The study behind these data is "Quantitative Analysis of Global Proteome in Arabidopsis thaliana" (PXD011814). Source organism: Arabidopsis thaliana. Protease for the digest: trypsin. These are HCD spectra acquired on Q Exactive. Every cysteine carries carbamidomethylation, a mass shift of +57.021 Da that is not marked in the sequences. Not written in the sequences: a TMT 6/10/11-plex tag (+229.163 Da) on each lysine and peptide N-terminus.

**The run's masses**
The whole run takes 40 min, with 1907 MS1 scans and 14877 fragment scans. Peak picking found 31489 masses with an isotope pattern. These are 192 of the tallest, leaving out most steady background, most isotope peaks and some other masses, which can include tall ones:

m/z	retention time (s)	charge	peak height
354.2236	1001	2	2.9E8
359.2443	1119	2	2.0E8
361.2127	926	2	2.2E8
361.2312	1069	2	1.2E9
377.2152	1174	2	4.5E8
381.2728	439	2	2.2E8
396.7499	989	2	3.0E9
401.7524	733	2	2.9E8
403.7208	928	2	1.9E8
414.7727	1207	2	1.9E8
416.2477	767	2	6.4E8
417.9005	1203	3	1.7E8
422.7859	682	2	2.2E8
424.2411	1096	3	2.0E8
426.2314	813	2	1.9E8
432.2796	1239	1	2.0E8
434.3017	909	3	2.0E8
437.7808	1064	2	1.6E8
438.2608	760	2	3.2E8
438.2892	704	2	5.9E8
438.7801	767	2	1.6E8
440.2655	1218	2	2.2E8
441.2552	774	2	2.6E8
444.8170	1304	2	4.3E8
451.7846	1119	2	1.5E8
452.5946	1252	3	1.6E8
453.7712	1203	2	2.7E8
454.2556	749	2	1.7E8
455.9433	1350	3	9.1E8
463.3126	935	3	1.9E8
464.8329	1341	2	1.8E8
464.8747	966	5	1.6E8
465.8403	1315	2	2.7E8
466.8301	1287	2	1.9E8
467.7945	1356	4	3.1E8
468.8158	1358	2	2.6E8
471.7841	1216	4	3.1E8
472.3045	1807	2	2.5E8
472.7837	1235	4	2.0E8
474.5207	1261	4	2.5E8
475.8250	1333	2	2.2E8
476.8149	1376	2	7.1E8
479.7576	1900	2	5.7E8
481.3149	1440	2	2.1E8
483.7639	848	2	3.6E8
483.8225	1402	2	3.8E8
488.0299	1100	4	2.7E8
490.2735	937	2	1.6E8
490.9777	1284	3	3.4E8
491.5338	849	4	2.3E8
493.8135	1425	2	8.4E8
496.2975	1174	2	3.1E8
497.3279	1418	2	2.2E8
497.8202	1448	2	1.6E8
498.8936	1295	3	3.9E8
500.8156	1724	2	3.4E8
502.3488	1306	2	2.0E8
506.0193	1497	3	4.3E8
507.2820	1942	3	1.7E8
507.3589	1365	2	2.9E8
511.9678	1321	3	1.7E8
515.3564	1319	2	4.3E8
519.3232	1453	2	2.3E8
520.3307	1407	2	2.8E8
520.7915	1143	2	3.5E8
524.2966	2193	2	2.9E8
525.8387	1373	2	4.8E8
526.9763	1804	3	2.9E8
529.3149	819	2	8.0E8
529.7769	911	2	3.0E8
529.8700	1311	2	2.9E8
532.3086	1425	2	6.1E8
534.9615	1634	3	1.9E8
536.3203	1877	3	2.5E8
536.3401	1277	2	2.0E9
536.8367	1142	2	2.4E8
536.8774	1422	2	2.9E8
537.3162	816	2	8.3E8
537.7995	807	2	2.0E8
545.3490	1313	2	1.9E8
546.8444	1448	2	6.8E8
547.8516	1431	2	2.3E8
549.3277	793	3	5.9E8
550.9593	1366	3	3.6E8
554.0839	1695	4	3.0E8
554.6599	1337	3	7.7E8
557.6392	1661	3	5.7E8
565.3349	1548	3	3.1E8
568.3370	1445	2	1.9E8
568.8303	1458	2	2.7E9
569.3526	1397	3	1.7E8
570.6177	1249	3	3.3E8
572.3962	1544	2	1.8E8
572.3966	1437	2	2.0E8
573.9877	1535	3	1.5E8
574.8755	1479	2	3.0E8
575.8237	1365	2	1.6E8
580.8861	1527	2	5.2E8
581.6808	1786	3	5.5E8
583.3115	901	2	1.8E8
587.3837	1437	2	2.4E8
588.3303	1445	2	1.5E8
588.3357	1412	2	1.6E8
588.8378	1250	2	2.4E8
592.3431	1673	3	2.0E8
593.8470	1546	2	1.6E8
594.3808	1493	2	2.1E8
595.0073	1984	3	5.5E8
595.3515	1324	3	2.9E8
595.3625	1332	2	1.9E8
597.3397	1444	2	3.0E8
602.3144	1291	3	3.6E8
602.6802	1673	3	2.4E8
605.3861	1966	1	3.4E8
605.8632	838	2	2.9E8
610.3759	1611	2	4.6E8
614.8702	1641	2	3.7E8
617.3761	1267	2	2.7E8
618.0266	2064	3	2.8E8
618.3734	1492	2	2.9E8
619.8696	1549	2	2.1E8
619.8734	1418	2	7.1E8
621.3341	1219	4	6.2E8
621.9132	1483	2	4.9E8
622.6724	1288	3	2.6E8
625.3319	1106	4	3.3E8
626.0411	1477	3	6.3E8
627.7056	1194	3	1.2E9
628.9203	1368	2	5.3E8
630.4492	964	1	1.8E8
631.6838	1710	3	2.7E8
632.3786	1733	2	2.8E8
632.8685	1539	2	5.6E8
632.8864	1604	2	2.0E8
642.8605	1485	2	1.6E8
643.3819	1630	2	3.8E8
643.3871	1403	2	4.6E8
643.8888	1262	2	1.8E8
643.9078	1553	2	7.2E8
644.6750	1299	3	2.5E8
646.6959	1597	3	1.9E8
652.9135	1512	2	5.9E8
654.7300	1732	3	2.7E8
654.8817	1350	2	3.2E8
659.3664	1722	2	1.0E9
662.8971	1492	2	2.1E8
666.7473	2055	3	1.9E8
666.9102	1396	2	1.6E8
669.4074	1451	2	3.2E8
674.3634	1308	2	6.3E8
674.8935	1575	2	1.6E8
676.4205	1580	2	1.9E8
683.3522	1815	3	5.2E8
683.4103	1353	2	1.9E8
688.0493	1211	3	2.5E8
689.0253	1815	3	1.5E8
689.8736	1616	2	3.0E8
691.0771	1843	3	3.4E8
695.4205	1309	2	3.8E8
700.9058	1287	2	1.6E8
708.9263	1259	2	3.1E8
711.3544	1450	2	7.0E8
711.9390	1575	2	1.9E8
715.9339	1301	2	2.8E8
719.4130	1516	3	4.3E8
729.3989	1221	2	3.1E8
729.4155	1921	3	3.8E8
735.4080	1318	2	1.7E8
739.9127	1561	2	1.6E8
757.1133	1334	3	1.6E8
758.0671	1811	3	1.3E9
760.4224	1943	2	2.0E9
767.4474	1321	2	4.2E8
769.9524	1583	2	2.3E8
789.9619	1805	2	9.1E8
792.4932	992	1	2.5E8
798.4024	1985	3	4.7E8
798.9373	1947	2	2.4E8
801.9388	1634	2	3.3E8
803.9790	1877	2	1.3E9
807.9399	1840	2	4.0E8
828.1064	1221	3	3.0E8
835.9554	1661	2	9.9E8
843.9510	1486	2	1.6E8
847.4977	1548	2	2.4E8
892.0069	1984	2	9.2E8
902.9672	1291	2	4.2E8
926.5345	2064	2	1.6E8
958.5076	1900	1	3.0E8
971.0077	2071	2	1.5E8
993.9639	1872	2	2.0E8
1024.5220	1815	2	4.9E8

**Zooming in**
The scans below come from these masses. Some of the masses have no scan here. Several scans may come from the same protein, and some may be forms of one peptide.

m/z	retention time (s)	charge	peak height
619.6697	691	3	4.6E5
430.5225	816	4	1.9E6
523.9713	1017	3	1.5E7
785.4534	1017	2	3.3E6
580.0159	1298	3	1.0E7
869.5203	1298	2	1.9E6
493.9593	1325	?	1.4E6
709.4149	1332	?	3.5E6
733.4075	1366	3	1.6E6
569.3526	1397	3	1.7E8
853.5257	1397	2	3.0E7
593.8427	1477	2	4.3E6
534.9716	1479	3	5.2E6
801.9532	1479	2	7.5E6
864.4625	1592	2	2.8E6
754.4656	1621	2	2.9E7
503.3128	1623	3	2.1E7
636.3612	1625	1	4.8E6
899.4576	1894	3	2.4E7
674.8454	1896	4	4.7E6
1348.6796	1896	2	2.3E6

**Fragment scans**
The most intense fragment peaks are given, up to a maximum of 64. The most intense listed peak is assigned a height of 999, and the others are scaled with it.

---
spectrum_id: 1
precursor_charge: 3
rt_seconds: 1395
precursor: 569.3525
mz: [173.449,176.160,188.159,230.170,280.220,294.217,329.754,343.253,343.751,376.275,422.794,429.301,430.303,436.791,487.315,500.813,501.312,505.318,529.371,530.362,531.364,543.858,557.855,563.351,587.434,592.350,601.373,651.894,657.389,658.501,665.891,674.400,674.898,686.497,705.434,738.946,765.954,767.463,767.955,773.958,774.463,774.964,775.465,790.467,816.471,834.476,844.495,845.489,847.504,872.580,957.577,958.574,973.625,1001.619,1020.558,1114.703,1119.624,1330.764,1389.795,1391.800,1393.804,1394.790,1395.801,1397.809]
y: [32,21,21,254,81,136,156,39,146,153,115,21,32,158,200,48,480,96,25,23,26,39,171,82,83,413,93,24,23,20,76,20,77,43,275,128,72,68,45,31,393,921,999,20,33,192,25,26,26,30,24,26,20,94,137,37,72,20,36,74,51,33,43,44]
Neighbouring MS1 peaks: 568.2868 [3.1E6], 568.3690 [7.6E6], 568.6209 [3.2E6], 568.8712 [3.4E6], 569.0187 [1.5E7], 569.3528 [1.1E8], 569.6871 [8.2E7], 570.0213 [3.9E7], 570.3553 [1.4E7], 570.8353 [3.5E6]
Annotation: 376.275 -> y1+ +K, 505.318 -> y2+ +E, 592.350 -> y3+ +S, 705.434 -> y4+ +I, 834.476 -> y5+ +E, 1020.558 -> y6+ +W, 1119.624 -> y7+ +V, 294.217 -> b1++ +K, 686.497 -> b2+ +V, 343.751 -> b2++, 872.580 -> b3+ +W, 436.791 -> b3++, 1001.619 -> b4+ +E, 501.312 -> b4++, 1114.703 -> b5+ +I, 557.855 -> b5++, 601.373 -> b6++ +S, 1330.764 -> b7+ +E, 665.891 -> b7++, 816.471 -> y5-H2O+, 658.501 -> a2+, 973.625 -> a4+, 563.351 -> p-H2O+++, 230.170 -> whole tag
Matches:
#1 KVWEISEK [0.99]

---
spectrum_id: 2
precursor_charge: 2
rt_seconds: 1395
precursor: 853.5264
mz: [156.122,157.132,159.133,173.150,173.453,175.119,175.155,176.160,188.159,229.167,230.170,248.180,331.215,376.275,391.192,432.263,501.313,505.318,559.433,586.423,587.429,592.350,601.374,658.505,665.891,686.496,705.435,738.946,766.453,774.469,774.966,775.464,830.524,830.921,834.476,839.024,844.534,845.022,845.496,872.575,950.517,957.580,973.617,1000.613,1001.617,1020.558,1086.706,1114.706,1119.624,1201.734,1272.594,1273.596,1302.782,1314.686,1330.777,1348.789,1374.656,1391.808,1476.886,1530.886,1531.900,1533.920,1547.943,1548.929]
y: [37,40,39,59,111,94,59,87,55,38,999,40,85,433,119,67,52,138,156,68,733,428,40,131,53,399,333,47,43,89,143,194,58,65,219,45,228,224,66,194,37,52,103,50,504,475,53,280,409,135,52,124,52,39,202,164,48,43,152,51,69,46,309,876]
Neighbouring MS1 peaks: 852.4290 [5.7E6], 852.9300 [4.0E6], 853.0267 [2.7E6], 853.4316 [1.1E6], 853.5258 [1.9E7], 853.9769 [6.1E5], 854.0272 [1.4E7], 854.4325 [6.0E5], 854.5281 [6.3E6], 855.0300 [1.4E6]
The same neutral mass as scan 1, at another charge and at about the same time. Recurring here: that scan's b7++, y1+, y2+, y3+, y4+, y5+, y6+ and y7+.
Annotation: 376.275 -> y1+ +K, 505.318 -> y2+ +E, 592.350 -> y3+ +S, 705.435 -> y4+ +I, 834.476 -> y5+ +E, 1020.558 -> y6+ +W, 1119.624 -> y7+ +V, 587.429 -> b1+ +K, 686.496 -> b2+ +V, 872.575 -> b3+ +W, 1001.617 -> b4+ +E, 501.313 -> b4++, 1114.706 -> b5+ +I, 1201.734 -> b6+ +S, 601.374 -> b6++, 1330.777 -> b7+ +E, 665.891 -> b7++, 559.433 -> a1+, 658.505 -> a2+, 973.617 -> a4+, 1086.706 -> a5+, 1302.782 -> a7+, 230.170 -> whole tag
Matches:
#1 KVWEISEK [0.99]

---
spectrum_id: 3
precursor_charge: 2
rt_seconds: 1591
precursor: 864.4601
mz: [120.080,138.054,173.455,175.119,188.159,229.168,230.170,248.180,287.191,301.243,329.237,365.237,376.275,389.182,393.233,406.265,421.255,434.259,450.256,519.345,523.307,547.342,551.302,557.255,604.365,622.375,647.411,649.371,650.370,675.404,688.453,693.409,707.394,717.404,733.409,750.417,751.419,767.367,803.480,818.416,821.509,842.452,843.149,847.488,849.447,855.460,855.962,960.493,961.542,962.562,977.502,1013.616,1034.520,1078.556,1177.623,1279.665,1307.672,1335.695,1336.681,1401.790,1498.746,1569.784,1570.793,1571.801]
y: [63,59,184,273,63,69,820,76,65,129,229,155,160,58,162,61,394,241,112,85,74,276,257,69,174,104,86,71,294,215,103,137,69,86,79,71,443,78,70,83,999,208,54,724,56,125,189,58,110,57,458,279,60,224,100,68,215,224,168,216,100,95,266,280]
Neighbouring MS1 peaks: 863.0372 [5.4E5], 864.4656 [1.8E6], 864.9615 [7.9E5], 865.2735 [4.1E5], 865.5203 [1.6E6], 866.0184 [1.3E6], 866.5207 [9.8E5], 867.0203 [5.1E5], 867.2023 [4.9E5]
Annotation: 175.119 -> y1+ +R, 421.255 -> y3+ +FV, 767.367 -> y7+, 977.502 -> y9+ +PI, 1078.556 -> y10+ +T, 1177.623 -> y11+ +V, 1335.695 -> y13+ +GT, 393.233 -> b1+ +Y, 450.256 -> b2+ +G, 551.302 -> b3+ +T, 650.370 -> b4+ +V, 751.419 -> b5+ +T, 1307.672 -> b11+, 733.409 -> b5-H2O+, 365.237 -> a1+, 523.307 -> a3+, 622.375 -> a4+, 1279.665 -> a11+, 855.460 -> p-H2O++, 557.255 -> int PISGSD, 120.080 -> immonium F, 230.170 -> whole tag, 855.962 -> p-H2O++ iso1
Matches:
#1 YGTVTPISGSDFVR [0.99]

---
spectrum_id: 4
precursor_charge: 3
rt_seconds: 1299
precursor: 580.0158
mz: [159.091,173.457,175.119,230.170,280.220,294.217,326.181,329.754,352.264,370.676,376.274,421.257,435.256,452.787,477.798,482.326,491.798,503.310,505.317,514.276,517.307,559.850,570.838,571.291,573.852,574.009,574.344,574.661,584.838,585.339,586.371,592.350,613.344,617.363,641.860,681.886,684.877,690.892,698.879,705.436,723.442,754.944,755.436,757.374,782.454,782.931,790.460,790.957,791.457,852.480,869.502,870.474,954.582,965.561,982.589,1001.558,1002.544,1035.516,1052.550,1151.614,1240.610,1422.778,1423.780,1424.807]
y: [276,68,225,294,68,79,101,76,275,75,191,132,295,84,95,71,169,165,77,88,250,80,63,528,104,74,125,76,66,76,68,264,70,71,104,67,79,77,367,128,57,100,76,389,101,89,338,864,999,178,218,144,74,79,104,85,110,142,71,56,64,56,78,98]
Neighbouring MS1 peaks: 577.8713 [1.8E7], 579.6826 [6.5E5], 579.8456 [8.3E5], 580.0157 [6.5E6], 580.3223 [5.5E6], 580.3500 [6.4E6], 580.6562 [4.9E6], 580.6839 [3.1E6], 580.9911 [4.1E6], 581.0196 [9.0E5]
Against scan 2, this peptide measures about 31.99 Da heavier. Recurring here: scan 2's y1+, y2+, y3+ and y4+. Shifted by that mass, divided by the ion's charge: scan 2's b4++ to 517.307, b6++ to 617.363, b7++ to 681.886, y6+ to 1052.550, y7+ to 1151.614.
Annotation: 376.274 -> y1+ +K, 505.317 -> y2+ +E, 592.350 -> y3+ +S, 705.436 -> y4+ +I, 1052.550 -> y6+ +W[+31.9898]E, 1151.614 -> y7+ +V, 294.217 -> b1++ +K, 452.787 -> b3++ +VW[+31.9898], 517.307 -> b4++ +E, 573.852 -> b5++ +I, 617.363 -> b6++ +S, 681.886 -> b7++ +E, 1035.516 -> y6-NH3+, 574.009 -> p-H2O+++, 574.344 -> p-NH3+++, 159.091 -> immonium W, 230.170 -> whole tag
Matches:
#1 KVW[+31.9898]EISEK [0.90]

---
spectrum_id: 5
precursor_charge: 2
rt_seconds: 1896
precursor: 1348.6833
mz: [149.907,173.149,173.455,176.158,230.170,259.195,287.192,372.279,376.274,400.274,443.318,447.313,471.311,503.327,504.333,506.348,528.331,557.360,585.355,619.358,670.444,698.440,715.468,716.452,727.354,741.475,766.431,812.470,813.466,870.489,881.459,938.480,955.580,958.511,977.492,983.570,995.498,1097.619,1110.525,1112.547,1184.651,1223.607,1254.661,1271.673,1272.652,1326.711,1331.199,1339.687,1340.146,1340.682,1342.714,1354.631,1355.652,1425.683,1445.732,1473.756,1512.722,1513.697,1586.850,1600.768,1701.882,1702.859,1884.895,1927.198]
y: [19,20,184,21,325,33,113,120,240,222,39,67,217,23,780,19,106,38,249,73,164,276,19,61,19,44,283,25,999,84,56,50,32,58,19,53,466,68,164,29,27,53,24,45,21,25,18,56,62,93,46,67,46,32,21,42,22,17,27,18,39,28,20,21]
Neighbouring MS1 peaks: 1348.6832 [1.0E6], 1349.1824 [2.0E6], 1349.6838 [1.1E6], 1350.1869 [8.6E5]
Annotation: 376.274 -> y1+ +K, 447.313 -> y2+ +A, 504.333 -> y3+ +G, 619.358 -> y4+ +D, 766.431 -> y5+ +F, 881.459 -> y6+ +D, 938.480 -> y7+ +G, 995.498 -> y8+ +G, 1110.525 -> y9+ +D, 1223.607 -> y10+ +I, 1354.631 -> y11+ +M, 1425.683 -> y12+ +A, 1512.722 -> y13+ +S, 287.192 -> b1+ +G, 400.274 -> b2+ +L, 471.311 -> b3+ +A, 528.331 -> b4+ +G, 585.355 -> b5+ +G, 698.440 -> b6+ +L, 813.466 -> b7+ +N[+0.9840], 870.489 -> b8+ +G, 983.570 -> b9+ +L, 1097.619 -> b10+ +N, 1184.651 -> b11+ +S, 1271.673 -> b12+ +S, 1342.714 -> b13+ +A, 1473.756 -> b14+ +M, 1586.850 -> b15+ +I, 1701.882 -> b16+ +D, 977.492 -> y8-H2O+, 1254.661 -> b12-NH3+, 259.195 -> a1+, 372.279 -> a2+, 443.318 -> a3+, 557.360 -> a5+, 670.444 -> a6+, 955.580 -> a9+, 1339.687 -> p-H2O++, 230.170 -> whole tag
Matches:
#1 GLAGGLN[+0.9840]GLNSSAMIDGGDFDGAK [0.99]

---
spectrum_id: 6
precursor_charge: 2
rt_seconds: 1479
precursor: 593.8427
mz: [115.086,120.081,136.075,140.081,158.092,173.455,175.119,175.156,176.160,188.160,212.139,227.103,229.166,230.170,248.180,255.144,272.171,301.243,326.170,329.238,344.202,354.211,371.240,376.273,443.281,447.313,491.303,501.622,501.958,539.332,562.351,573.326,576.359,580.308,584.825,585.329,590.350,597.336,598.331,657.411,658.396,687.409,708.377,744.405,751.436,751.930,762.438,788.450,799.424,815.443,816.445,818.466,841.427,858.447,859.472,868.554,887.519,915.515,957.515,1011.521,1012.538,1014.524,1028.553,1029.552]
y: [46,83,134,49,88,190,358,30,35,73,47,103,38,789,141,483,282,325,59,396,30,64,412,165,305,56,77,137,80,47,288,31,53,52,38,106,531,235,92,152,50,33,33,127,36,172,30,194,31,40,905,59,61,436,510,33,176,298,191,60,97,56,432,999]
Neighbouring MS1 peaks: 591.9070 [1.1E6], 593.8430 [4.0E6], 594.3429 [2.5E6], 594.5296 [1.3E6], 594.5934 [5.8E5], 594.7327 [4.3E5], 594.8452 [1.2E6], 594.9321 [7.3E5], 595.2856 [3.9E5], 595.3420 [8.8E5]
Annotation: 175.119 -> y1+ +R, 272.171 -> y2+ +P, 371.240 -> y3+ +V, 597.336 -> y5+ +PE, 744.405 -> y6+ +F, 858.447 -> y7+ +N, 329.238 -> b1+ +V, 443.281 -> b2+ +N, 590.350 -> b3+ +F, 687.409 -> b4+ +P, 816.445 -> b5+ +E, 915.515 -> b6+ +V, 158.092 -> y1-NH3+, 255.144 -> y2-NH3+, 354.211 -> y3-NH3+, 580.308 -> y5-NH3+, 841.427 -> y7-NH3+, 573.326 -> b3-NH3+, 799.424 -> b5-NH3+, 301.243 -> a1+, 562.351 -> a3+, 788.450 -> a5+, 887.519 -> a6+, 585.329 -> p-NH3++, 227.103 -> int PE, 326.170 -> int PEV, 120.081 -> immonium F, 230.170 -> whole tag
Matches:
#1 VNFPEVPR [0.99]

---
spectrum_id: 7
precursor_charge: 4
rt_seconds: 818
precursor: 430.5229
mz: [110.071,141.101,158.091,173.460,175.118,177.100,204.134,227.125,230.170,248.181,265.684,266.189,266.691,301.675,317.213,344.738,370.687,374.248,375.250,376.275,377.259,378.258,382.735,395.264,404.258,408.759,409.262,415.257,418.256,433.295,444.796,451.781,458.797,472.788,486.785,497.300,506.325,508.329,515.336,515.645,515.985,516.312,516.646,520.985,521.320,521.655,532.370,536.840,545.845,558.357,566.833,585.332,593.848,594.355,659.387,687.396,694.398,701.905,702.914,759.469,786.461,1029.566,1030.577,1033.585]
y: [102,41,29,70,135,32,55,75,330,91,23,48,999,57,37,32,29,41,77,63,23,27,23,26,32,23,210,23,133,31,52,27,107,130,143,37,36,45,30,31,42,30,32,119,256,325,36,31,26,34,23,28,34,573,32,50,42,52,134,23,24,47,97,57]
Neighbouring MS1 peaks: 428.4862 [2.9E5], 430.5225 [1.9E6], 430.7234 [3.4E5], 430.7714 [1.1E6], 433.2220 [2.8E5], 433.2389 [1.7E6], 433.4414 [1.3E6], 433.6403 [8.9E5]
Annotation: 175.118 -> y1+ +R, 532.370 -> y2+ +K, 266.691 -> y2++, 451.781 -> y6++, 344.738 -> b2++ +TK, 409.262 -> b3++ +E, 458.797 -> b4++ +V, 508.329 -> b5++ +V, 536.840 -> b6++ +G, 594.355 -> b7++ +D, 158.091 -> y1-NH3+, 687.396 -> y4-NH3+, 786.461 -> y5-NH3+, 230.170 -> whole tag
Matches:
#1 TKEVVGDKR [0.99]

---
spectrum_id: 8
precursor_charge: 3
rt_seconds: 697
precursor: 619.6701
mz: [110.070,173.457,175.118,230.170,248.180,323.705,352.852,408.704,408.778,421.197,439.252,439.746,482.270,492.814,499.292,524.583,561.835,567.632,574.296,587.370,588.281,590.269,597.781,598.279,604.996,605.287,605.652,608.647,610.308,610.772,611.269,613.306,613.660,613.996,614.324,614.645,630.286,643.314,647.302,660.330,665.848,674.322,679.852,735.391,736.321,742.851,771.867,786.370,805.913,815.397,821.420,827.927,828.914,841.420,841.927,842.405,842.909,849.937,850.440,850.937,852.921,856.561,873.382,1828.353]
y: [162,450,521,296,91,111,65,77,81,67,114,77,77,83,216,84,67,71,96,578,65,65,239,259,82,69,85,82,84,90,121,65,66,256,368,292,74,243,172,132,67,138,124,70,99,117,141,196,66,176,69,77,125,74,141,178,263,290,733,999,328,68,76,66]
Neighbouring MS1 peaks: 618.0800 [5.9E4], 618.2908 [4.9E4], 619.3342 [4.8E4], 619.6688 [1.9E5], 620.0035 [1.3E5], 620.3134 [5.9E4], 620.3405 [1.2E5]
Annotation: 175.118 -> y1+ +R, 499.292 -> y4+ +PQV, 856.561 -> y5+ +K, 492.814 -> y6++ +Q, 605.287 -> b3+ +NTC, 736.321 -> b4+ +M, 873.382 -> b5+ +H, 679.852 -> b7++ +QK, 841.927 -> b10++ +PQV, 482.270 -> y4-NH3+, 613.660 -> p-H2O+++, 613.996 -> p-NH3+++, 110.070 -> immonium H, 230.170 -> whole tag
Matches:
#1 NTCMHQKPQVR [0.80]

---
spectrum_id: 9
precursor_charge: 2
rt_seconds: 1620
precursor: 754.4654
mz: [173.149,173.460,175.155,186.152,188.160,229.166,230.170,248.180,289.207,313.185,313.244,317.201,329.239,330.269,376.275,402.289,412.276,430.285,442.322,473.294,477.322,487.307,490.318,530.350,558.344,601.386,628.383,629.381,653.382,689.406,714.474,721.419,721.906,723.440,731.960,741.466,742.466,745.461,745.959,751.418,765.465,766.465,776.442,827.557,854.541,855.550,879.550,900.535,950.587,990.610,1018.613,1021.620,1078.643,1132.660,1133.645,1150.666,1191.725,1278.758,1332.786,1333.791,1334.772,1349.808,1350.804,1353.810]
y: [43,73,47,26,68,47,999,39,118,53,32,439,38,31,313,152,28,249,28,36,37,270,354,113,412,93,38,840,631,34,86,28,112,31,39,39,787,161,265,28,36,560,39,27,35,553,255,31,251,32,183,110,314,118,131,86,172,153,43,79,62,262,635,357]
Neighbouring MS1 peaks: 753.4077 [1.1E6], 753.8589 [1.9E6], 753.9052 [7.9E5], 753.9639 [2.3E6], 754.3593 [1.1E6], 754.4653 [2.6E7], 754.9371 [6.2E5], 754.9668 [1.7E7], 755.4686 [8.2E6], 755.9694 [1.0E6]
Annotation: 376.275 -> y1+ +K, 490.318 -> y2+ +N, 653.382 -> y3+ +Y, 766.465 -> y4+ +I, 879.550 -> y5+ +I, 950.587 -> y6+ +A, 1021.620 -> y7+ +A, 1078.643 -> y8+ +G, 1191.725 -> y9+ +L, 317.201 -> b1+ +S, 430.285 -> b2+ +L, 487.307 -> b3+ +G, 558.344 -> b4+ +A, 629.381 -> b5+ +A, 742.466 -> b6+ +I, 855.550 -> b7+ +I, 1018.613 -> b8+ +Y, 1132.660 -> b9+ +N, 473.294 -> y2-NH3+, 412.276 -> b2-H2O+, 289.207 -> a1+, 402.289 -> a2+, 530.350 -> a4+, 601.386 -> a5+, 714.474 -> a6+, 827.557 -> a7+, 745.461 -> p-H2O++, 745.959 -> p-NH3++, 313.185 -> int LGAA, 230.170 -> whole tag
Matches:
#1 SLGAAIIYNK [0.99]

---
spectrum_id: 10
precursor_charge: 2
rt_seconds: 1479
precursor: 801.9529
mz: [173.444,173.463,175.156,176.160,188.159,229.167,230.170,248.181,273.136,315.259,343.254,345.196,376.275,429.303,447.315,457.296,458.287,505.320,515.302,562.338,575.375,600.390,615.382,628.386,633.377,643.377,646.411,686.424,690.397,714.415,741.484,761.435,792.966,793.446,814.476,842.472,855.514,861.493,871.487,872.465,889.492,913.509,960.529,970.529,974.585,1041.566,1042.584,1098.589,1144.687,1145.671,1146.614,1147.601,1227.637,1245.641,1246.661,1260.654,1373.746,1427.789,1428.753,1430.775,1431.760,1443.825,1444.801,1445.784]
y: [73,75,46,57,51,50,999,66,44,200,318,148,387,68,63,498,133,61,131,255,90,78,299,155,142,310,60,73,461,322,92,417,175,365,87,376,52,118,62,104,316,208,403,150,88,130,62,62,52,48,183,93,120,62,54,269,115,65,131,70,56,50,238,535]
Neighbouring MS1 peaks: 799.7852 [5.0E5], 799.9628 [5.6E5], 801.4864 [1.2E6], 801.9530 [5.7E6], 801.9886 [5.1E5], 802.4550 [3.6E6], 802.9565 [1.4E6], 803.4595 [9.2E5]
Annotation: 376.275 -> y1+ +K, 505.320 -> y2+ +E, 562.338 -> y3+ +G, 633.377 -> y4+ +A, 690.397 -> y5+ +G, 761.435 -> y6+ +A, 889.492 -> y7+ +Q, 960.529 -> y8+ +A, 1146.614 -> y9+ +W, 1260.654 -> y10+ +N, 343.254 -> b1+ +L, 457.296 -> b2+ +N, 643.377 -> b3+ +W, 714.415 -> b4+ +A, 842.472 -> b5+ +Q, 913.509 -> b6+ +A, 970.529 -> b7+ +G, 1041.566 -> b8+ +A, 1098.589 -> b9+ +G, 1227.637 -> b10+ +E, 871.487 -> y7-H2O+, 872.465 -> y7-NH3+, 315.259 -> a1+, 429.303 -> a2+, 615.382 -> a3+, 814.476 -> a5+, 793.446 -> p-NH3++, 230.170 -> whole tag
Matches:
#1 LNWAQAGAGEK [0.99]

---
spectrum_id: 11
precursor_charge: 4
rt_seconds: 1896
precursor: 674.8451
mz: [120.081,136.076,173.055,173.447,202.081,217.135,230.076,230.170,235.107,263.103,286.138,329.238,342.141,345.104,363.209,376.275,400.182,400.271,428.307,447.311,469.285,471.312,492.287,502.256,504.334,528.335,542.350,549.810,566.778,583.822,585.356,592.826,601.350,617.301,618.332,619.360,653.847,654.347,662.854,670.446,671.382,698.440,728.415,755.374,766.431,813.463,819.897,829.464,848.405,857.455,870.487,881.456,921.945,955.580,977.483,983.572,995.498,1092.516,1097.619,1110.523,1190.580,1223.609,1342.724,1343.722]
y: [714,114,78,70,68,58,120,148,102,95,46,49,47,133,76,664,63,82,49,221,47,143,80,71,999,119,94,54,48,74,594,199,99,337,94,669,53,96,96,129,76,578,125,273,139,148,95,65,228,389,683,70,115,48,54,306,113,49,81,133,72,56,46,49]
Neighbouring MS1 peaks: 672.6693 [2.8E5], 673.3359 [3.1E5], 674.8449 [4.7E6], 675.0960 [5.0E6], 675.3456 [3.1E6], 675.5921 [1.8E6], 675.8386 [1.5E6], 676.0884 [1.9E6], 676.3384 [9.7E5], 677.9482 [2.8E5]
The same neutral mass as scan 5, in a different charge state and at about the same time. Recurring here: that scan's y2+, y3+, y4+, y5+, y6+, y8+, y9+ and y10+.
Annotation: 376.275 -> y1+ +K, 447.311 -> y2+ +A, 504.334 -> y3+ +G, 619.360 -> y4+ +D, 766.431 -> y5+ +F, 881.456 -> y6+ +D, 995.498 -> y8+ +GG, 1110.523 -> y9+ +D, 1223.609 -> y10+ +I, 400.271 -> b2+ +GL, 471.312 -> b3+ +A, 528.335 -> b4+ +G, 585.356 -> b5+ +G, 698.440 -> b6+ +L, 813.463 -> b7+ +N[+0.9840], 870.487 -> b8+ +G, 983.572 -> b9+ +L, 1097.619 -> b10+ +N, 1342.724 -> b13+ +SSA, 601.350 -> y4-H2O+, 977.483 -> y8-H2O+, 1092.516 -> y9-H2O+, 670.446 -> a6+, 955.580 -> a9+, 173.055 -> int N[+0.9840]G, 202.081 -> int NS, 230.076 -> int DGG, 235.107 -> int DF-CO, 263.103 -> int DF, 286.138 -> int GLN[+0.9840], 345.104 -> int DGGD, 400.182 -> int N[+0.9840]GLN, 120.081 -> immonium F, 230.170 -> whole tag, 1343.722 -> b13+ iso1
Matches:
#1 GLAGGLN[+0.9840]GLNSSAMIDGGDFDGAK [0.99]

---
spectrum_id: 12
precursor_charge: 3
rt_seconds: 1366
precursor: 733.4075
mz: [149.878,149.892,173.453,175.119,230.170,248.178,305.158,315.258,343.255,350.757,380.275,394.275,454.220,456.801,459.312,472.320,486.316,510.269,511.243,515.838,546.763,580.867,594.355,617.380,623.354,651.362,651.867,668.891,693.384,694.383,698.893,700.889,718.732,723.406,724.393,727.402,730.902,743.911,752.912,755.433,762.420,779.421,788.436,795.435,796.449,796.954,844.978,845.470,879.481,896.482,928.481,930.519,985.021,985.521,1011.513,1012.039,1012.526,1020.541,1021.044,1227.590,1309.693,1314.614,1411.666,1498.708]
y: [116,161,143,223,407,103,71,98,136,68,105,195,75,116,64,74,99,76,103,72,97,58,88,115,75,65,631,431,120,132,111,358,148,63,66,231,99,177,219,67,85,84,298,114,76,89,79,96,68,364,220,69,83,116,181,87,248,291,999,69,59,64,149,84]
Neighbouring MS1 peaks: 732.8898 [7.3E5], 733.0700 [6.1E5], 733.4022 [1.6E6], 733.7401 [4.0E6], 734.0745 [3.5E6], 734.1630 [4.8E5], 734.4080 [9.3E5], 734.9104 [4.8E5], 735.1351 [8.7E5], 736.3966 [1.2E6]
Annotation: 175.119 -> y1+ +R, 510.269 -> y4+ +STF, 623.354 -> y5+ +L, 694.383 -> y6+ +A, 795.435 -> y7+ +T, 896.482 -> y8+ +T, 1011.513 -> y9+ +D, 1227.590 -> y11+ +SE, 1314.614 -> y12+ +S, 1411.666 -> y13+ +P, 1498.708 -> y14+ +S, 928.481 -> y15++ +K, 343.255 -> b1+ +I, 350.757 -> b2++ +K, 394.275 -> b3++ +S, 486.316 -> b5++ +PS, 594.355 -> b7++ +SE, 651.867 -> b8++ +D, 752.912 -> b10++ +TT, 788.436 -> b11++ +A, 844.978 -> b12++ +L, 305.158 -> y2-NH3+, 693.384 -> b9-H2O++, 743.911 -> b10-H2O++, 779.421 -> b11-H2O++, 879.481 -> b13-H2O++, 315.258 -> a1+, 727.402 -> p-H2O+++, 230.170 -> whole tag
Matches:
#1 IKSPSSEDTTALSTFR [0.99]

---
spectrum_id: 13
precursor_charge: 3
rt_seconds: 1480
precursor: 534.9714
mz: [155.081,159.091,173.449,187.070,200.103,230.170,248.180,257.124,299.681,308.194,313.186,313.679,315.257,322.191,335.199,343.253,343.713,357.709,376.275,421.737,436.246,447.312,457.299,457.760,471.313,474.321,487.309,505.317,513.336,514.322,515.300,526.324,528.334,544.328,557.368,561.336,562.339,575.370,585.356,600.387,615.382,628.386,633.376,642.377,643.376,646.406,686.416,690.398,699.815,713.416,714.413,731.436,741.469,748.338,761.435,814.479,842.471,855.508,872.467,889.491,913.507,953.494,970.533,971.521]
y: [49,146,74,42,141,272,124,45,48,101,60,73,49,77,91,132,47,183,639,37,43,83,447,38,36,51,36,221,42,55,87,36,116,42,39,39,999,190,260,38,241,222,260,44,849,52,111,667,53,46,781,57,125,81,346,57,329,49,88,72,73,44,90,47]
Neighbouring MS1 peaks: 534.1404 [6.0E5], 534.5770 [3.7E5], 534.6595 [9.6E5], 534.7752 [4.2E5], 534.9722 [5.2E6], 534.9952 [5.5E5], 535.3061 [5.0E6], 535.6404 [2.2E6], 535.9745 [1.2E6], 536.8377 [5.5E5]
Same neutral mass as scan 10, in a different charge state and at about the same time. Shared peaks include scan 10's b7+, y1+, y2+, y3+, y4+, y5+, y6+ and y7+.
Annotation: 376.275 -> y1+ +K, 505.317 -> y2+ +E, 562.339 -> y3+ +G, 633.376 -> y4+ +A, 690.398 -> y5+ +G, 761.435 -> y6+ +A, 889.491 -> y7+ +Q, 343.253 -> b1+ +L, 457.299 -> b2+ +N, 643.376 -> b3+ +W, 714.413 -> b4+ +A, 842.471 -> b5+ +Q, 913.507 -> b6+ +A, 970.533 -> b7+ +G, 487.309 -> y2-H2O+, 544.328 -> y3-H2O+, 872.467 -> y7-NH3+, 436.246 -> y7-H2O++, 953.494 -> b7-NH3+, 315.257 -> a1+, 615.382 -> a3+, 686.416 -> a4+, 814.479 -> a5+, 187.070 -> int GE, 200.103 -> int AQ, 257.124 -> int QAG, 159.091 -> immonium W, 230.170 -> whole tag
Matches:
#1 LNWAQAGAGEK [0.99]

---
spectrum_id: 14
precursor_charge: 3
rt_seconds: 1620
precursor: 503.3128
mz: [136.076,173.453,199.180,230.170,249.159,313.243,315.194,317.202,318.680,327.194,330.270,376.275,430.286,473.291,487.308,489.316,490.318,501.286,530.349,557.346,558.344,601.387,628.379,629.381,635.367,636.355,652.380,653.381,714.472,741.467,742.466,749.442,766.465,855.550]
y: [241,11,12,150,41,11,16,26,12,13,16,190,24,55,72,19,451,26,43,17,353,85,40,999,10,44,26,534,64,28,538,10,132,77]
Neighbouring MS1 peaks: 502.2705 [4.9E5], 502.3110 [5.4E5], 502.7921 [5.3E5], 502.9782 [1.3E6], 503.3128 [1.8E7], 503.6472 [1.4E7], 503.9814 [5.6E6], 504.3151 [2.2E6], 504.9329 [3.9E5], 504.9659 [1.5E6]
Same neutral mass as scan 9, in a different charge state and at about the same time. Shared peaks include scan 9's b4+, b5+, b6+, b7+, y1+, y2+, y3+ and y4+.
Annotation: 376.275 -> y1+ +K, 490.318 -> y2+ +N, 653.381 -> y3+ +Y, 327.194 -> y3++, 766.465 -> y4+ +I, 317.202 -> b1+ +S, 430.286 -> b2+ +L, 487.308 -> b3+ +G, 558.344 -> b4+ +A, 629.381 -> b5+ +A, 742.466 -> b6+ +I, 855.550 -> b7+ +I, 473.291 -> y2-NH3+, 635.367 -> y3-H2O+, 636.355 -> y3-NH3+, 318.680 -> y3-NH3++, 749.442 -> y4-NH3+, 530.349 -> a4+, 601.387 -> a5+, 714.472 -> a6+, 136.076 -> immonium Y, 230.170 -> whole tag
Matches:
#1 SLGAAIIYNK [0.99]

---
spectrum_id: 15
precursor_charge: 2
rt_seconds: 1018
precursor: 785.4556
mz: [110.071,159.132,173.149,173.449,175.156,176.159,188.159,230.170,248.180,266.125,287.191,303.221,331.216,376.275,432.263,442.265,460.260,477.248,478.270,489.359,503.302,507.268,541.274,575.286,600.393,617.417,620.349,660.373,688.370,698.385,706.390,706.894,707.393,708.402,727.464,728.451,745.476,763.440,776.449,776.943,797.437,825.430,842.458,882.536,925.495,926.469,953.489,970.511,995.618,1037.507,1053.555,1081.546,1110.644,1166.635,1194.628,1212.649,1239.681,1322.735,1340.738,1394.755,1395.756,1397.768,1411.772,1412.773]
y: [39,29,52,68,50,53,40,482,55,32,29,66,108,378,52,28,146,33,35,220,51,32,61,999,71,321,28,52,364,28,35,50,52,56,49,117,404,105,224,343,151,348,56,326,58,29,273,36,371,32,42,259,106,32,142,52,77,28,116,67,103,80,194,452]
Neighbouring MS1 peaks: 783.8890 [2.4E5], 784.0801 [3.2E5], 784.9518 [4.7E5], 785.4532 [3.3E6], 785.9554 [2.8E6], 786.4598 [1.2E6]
Annotation: 376.275 -> y1+ +K, 489.359 -> y2+ +L, 617.417 -> y3+ +Q, 745.476 -> y4+ +Q, 882.536 -> y5+ +H, 995.618 -> y6+ +L, 1110.644 -> y7+ +D, 1239.681 -> y8+ +E, 620.349 -> y8++, 331.216 -> b1+ +T, 460.260 -> b2+ +E, 575.286 -> b3+ +D, 688.370 -> b4+ +L, 825.430 -> b5+ +H, 953.489 -> b6+ +Q, 477.248 -> b6++, 1081.546 -> b7+ +Q, 541.274 -> b7++, 1194.628 -> b8+ +L, 600.393 -> y3-NH3+, 727.464 -> y4-H2O+, 728.451 -> y4-NH3+, 303.221 -> a1+, 432.263 -> a2+, 660.373 -> a4+, 797.437 -> a5+, 925.495 -> a6+, 1053.555 -> a7+, 1166.635 -> a8+, 776.449 -> p-H2O++, 776.943 -> p-NH3++, 266.125 -> int HQ, 507.268 -> int LHQQ, 110.071 -> immonium H, 230.170 -> whole tag
Matches:
#1 TEDLHQQLK [0.99]

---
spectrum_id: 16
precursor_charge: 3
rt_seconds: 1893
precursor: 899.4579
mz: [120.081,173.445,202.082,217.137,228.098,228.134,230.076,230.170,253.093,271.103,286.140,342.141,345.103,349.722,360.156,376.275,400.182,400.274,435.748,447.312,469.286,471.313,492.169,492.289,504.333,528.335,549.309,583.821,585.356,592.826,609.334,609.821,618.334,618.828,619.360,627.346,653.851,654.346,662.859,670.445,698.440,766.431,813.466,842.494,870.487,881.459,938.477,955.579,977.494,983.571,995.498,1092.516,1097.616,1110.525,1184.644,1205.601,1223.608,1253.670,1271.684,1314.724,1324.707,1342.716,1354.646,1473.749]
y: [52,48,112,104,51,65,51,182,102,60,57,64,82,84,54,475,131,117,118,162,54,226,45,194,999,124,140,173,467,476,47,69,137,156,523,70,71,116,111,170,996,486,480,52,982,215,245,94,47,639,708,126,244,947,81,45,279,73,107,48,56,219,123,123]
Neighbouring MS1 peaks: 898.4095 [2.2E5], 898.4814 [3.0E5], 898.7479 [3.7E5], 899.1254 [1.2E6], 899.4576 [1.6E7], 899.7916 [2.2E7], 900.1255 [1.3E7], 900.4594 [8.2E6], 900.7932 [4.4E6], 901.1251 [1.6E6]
Same neutral mass as scan 5, at another charge and at about the same time. The peaks in common include that scan's y4+, y5+, y6+, y7+, y8+, y9+, y10+ and y11+.
Annotation: 376.275 -> y1+ +K, 447.312 -> y2+ +A, 504.333 -> y3+ +G, 619.360 -> y4+ +D, 766.431 -> y5+ +F, 881.459 -> y6+ +D, 938.477 -> y7+ +G, 995.498 -> y8+ +G, 1110.525 -> y9+ +D, 1223.608 -> y10+ +I, 1354.646 -> y11+ +M, 1205.601 -> y23++, 400.274 -> b2+ +GL, 471.313 -> b3+ +A, 528.335 -> b4+ +G, 585.356 -> b5+ +G, 698.440 -> b6+ +L, 813.466 -> b7+ +N[+0.9840], 870.487 -> b8+ +G, 983.571 -> b9+ +L, 1097.616 -> b10+ +N, 1184.644 -> b11+ +S, 1271.684 -> b12+ +S, 1342.716 -> b13+ +A, 1473.749 -> b14+ +M, 977.494 -> y8-H2O+, 1092.516 -> y9-H2O+, 1253.670 -> b12-H2O+, 1324.707 -> b13-H2O+, 670.445 -> a6+, 842.494 -> a8+, 955.579 -> a9+, 1314.724 -> a13+, 202.082 -> int NS, 228.134 -> int LN, 230.076 -> int DGG, 286.140 -> int GLN[+0.9840], 345.103 -> int DGGD, 360.156 -> int MID, 400.182 -> int N[+0.9840]GLN, 120.081 -> immonium F, 230.170 -> whole tag
Matches:
#1 GLAGGLN[+0.9840]GLNSSAMIDGGDFDGAK [0.99]

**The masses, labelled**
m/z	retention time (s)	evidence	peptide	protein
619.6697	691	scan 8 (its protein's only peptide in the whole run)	NTCMHQKPQVR (uncertain)	rpoB, if the peptide is right (rests on one peptide)
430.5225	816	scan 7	TKEVVGDKR	PIP2-5
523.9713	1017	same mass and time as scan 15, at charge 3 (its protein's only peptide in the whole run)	TEDLHQQLK	At2g19940 (rests on one peptide)
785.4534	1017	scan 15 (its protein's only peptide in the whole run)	TEDLHQQLK	At2g19940 (rests on one peptide)
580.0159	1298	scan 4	KVW[+31.9898]EISEK	PORB
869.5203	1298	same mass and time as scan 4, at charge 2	KVW[+31.9898]EISEK	PORB
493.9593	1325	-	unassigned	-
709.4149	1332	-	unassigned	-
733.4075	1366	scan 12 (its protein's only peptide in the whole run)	IKSPSSEDTTALSTFR	FAP3 (rests on one peptide)
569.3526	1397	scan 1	KVWEISEK	PORB
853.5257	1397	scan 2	KVWEISEK	PORB
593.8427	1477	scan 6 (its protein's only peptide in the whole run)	VNFPEVPR	CP33 (rests on one peptide)
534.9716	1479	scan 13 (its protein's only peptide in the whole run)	LNWAQAGAGEK	RBP45A (rests on one peptide)
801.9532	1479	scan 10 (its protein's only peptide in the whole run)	LNWAQAGAGEK	RBP45A (rests on one peptide)
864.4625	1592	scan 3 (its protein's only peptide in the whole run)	YGTVTPISGSDFVR	Thioredoxin superfamily protein (Q9LYA5) (rests on one peptide)
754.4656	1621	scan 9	SLGAAIIYNK	PIP2-5 (or a close relative)
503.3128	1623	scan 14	SLGAAIIYNK	PIP2-5 (or a close relative)
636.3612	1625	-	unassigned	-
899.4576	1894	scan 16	GLAGGLN[+0.9840]GLNSSAMIDGGDFDGAK	PORB
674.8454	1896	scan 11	GLAGGLN[+0.9840]GLNSSAMIDGGDFDGAK	PORB
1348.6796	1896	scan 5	GLAGGLN[+0.9840]GLNSSAMIDGGDFDGAK	PORB

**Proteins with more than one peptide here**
- Scans 1, 2, 4, 5, 11 and 16: 2 peptides of Protochlorophyllide reductase B, chloroplastic (PORB, P21218). These scans cover residues 251-274 and 389-396 of its 401 residues.
- Scans 7, 9 and 14: 2 peptides of Probable aquaporin PIP2-5 (PIP2-5, Q9SV31). These scans cover residues 2-10 and 231-240 of its 286 residues. 1 of the peptides could also come from a close relative.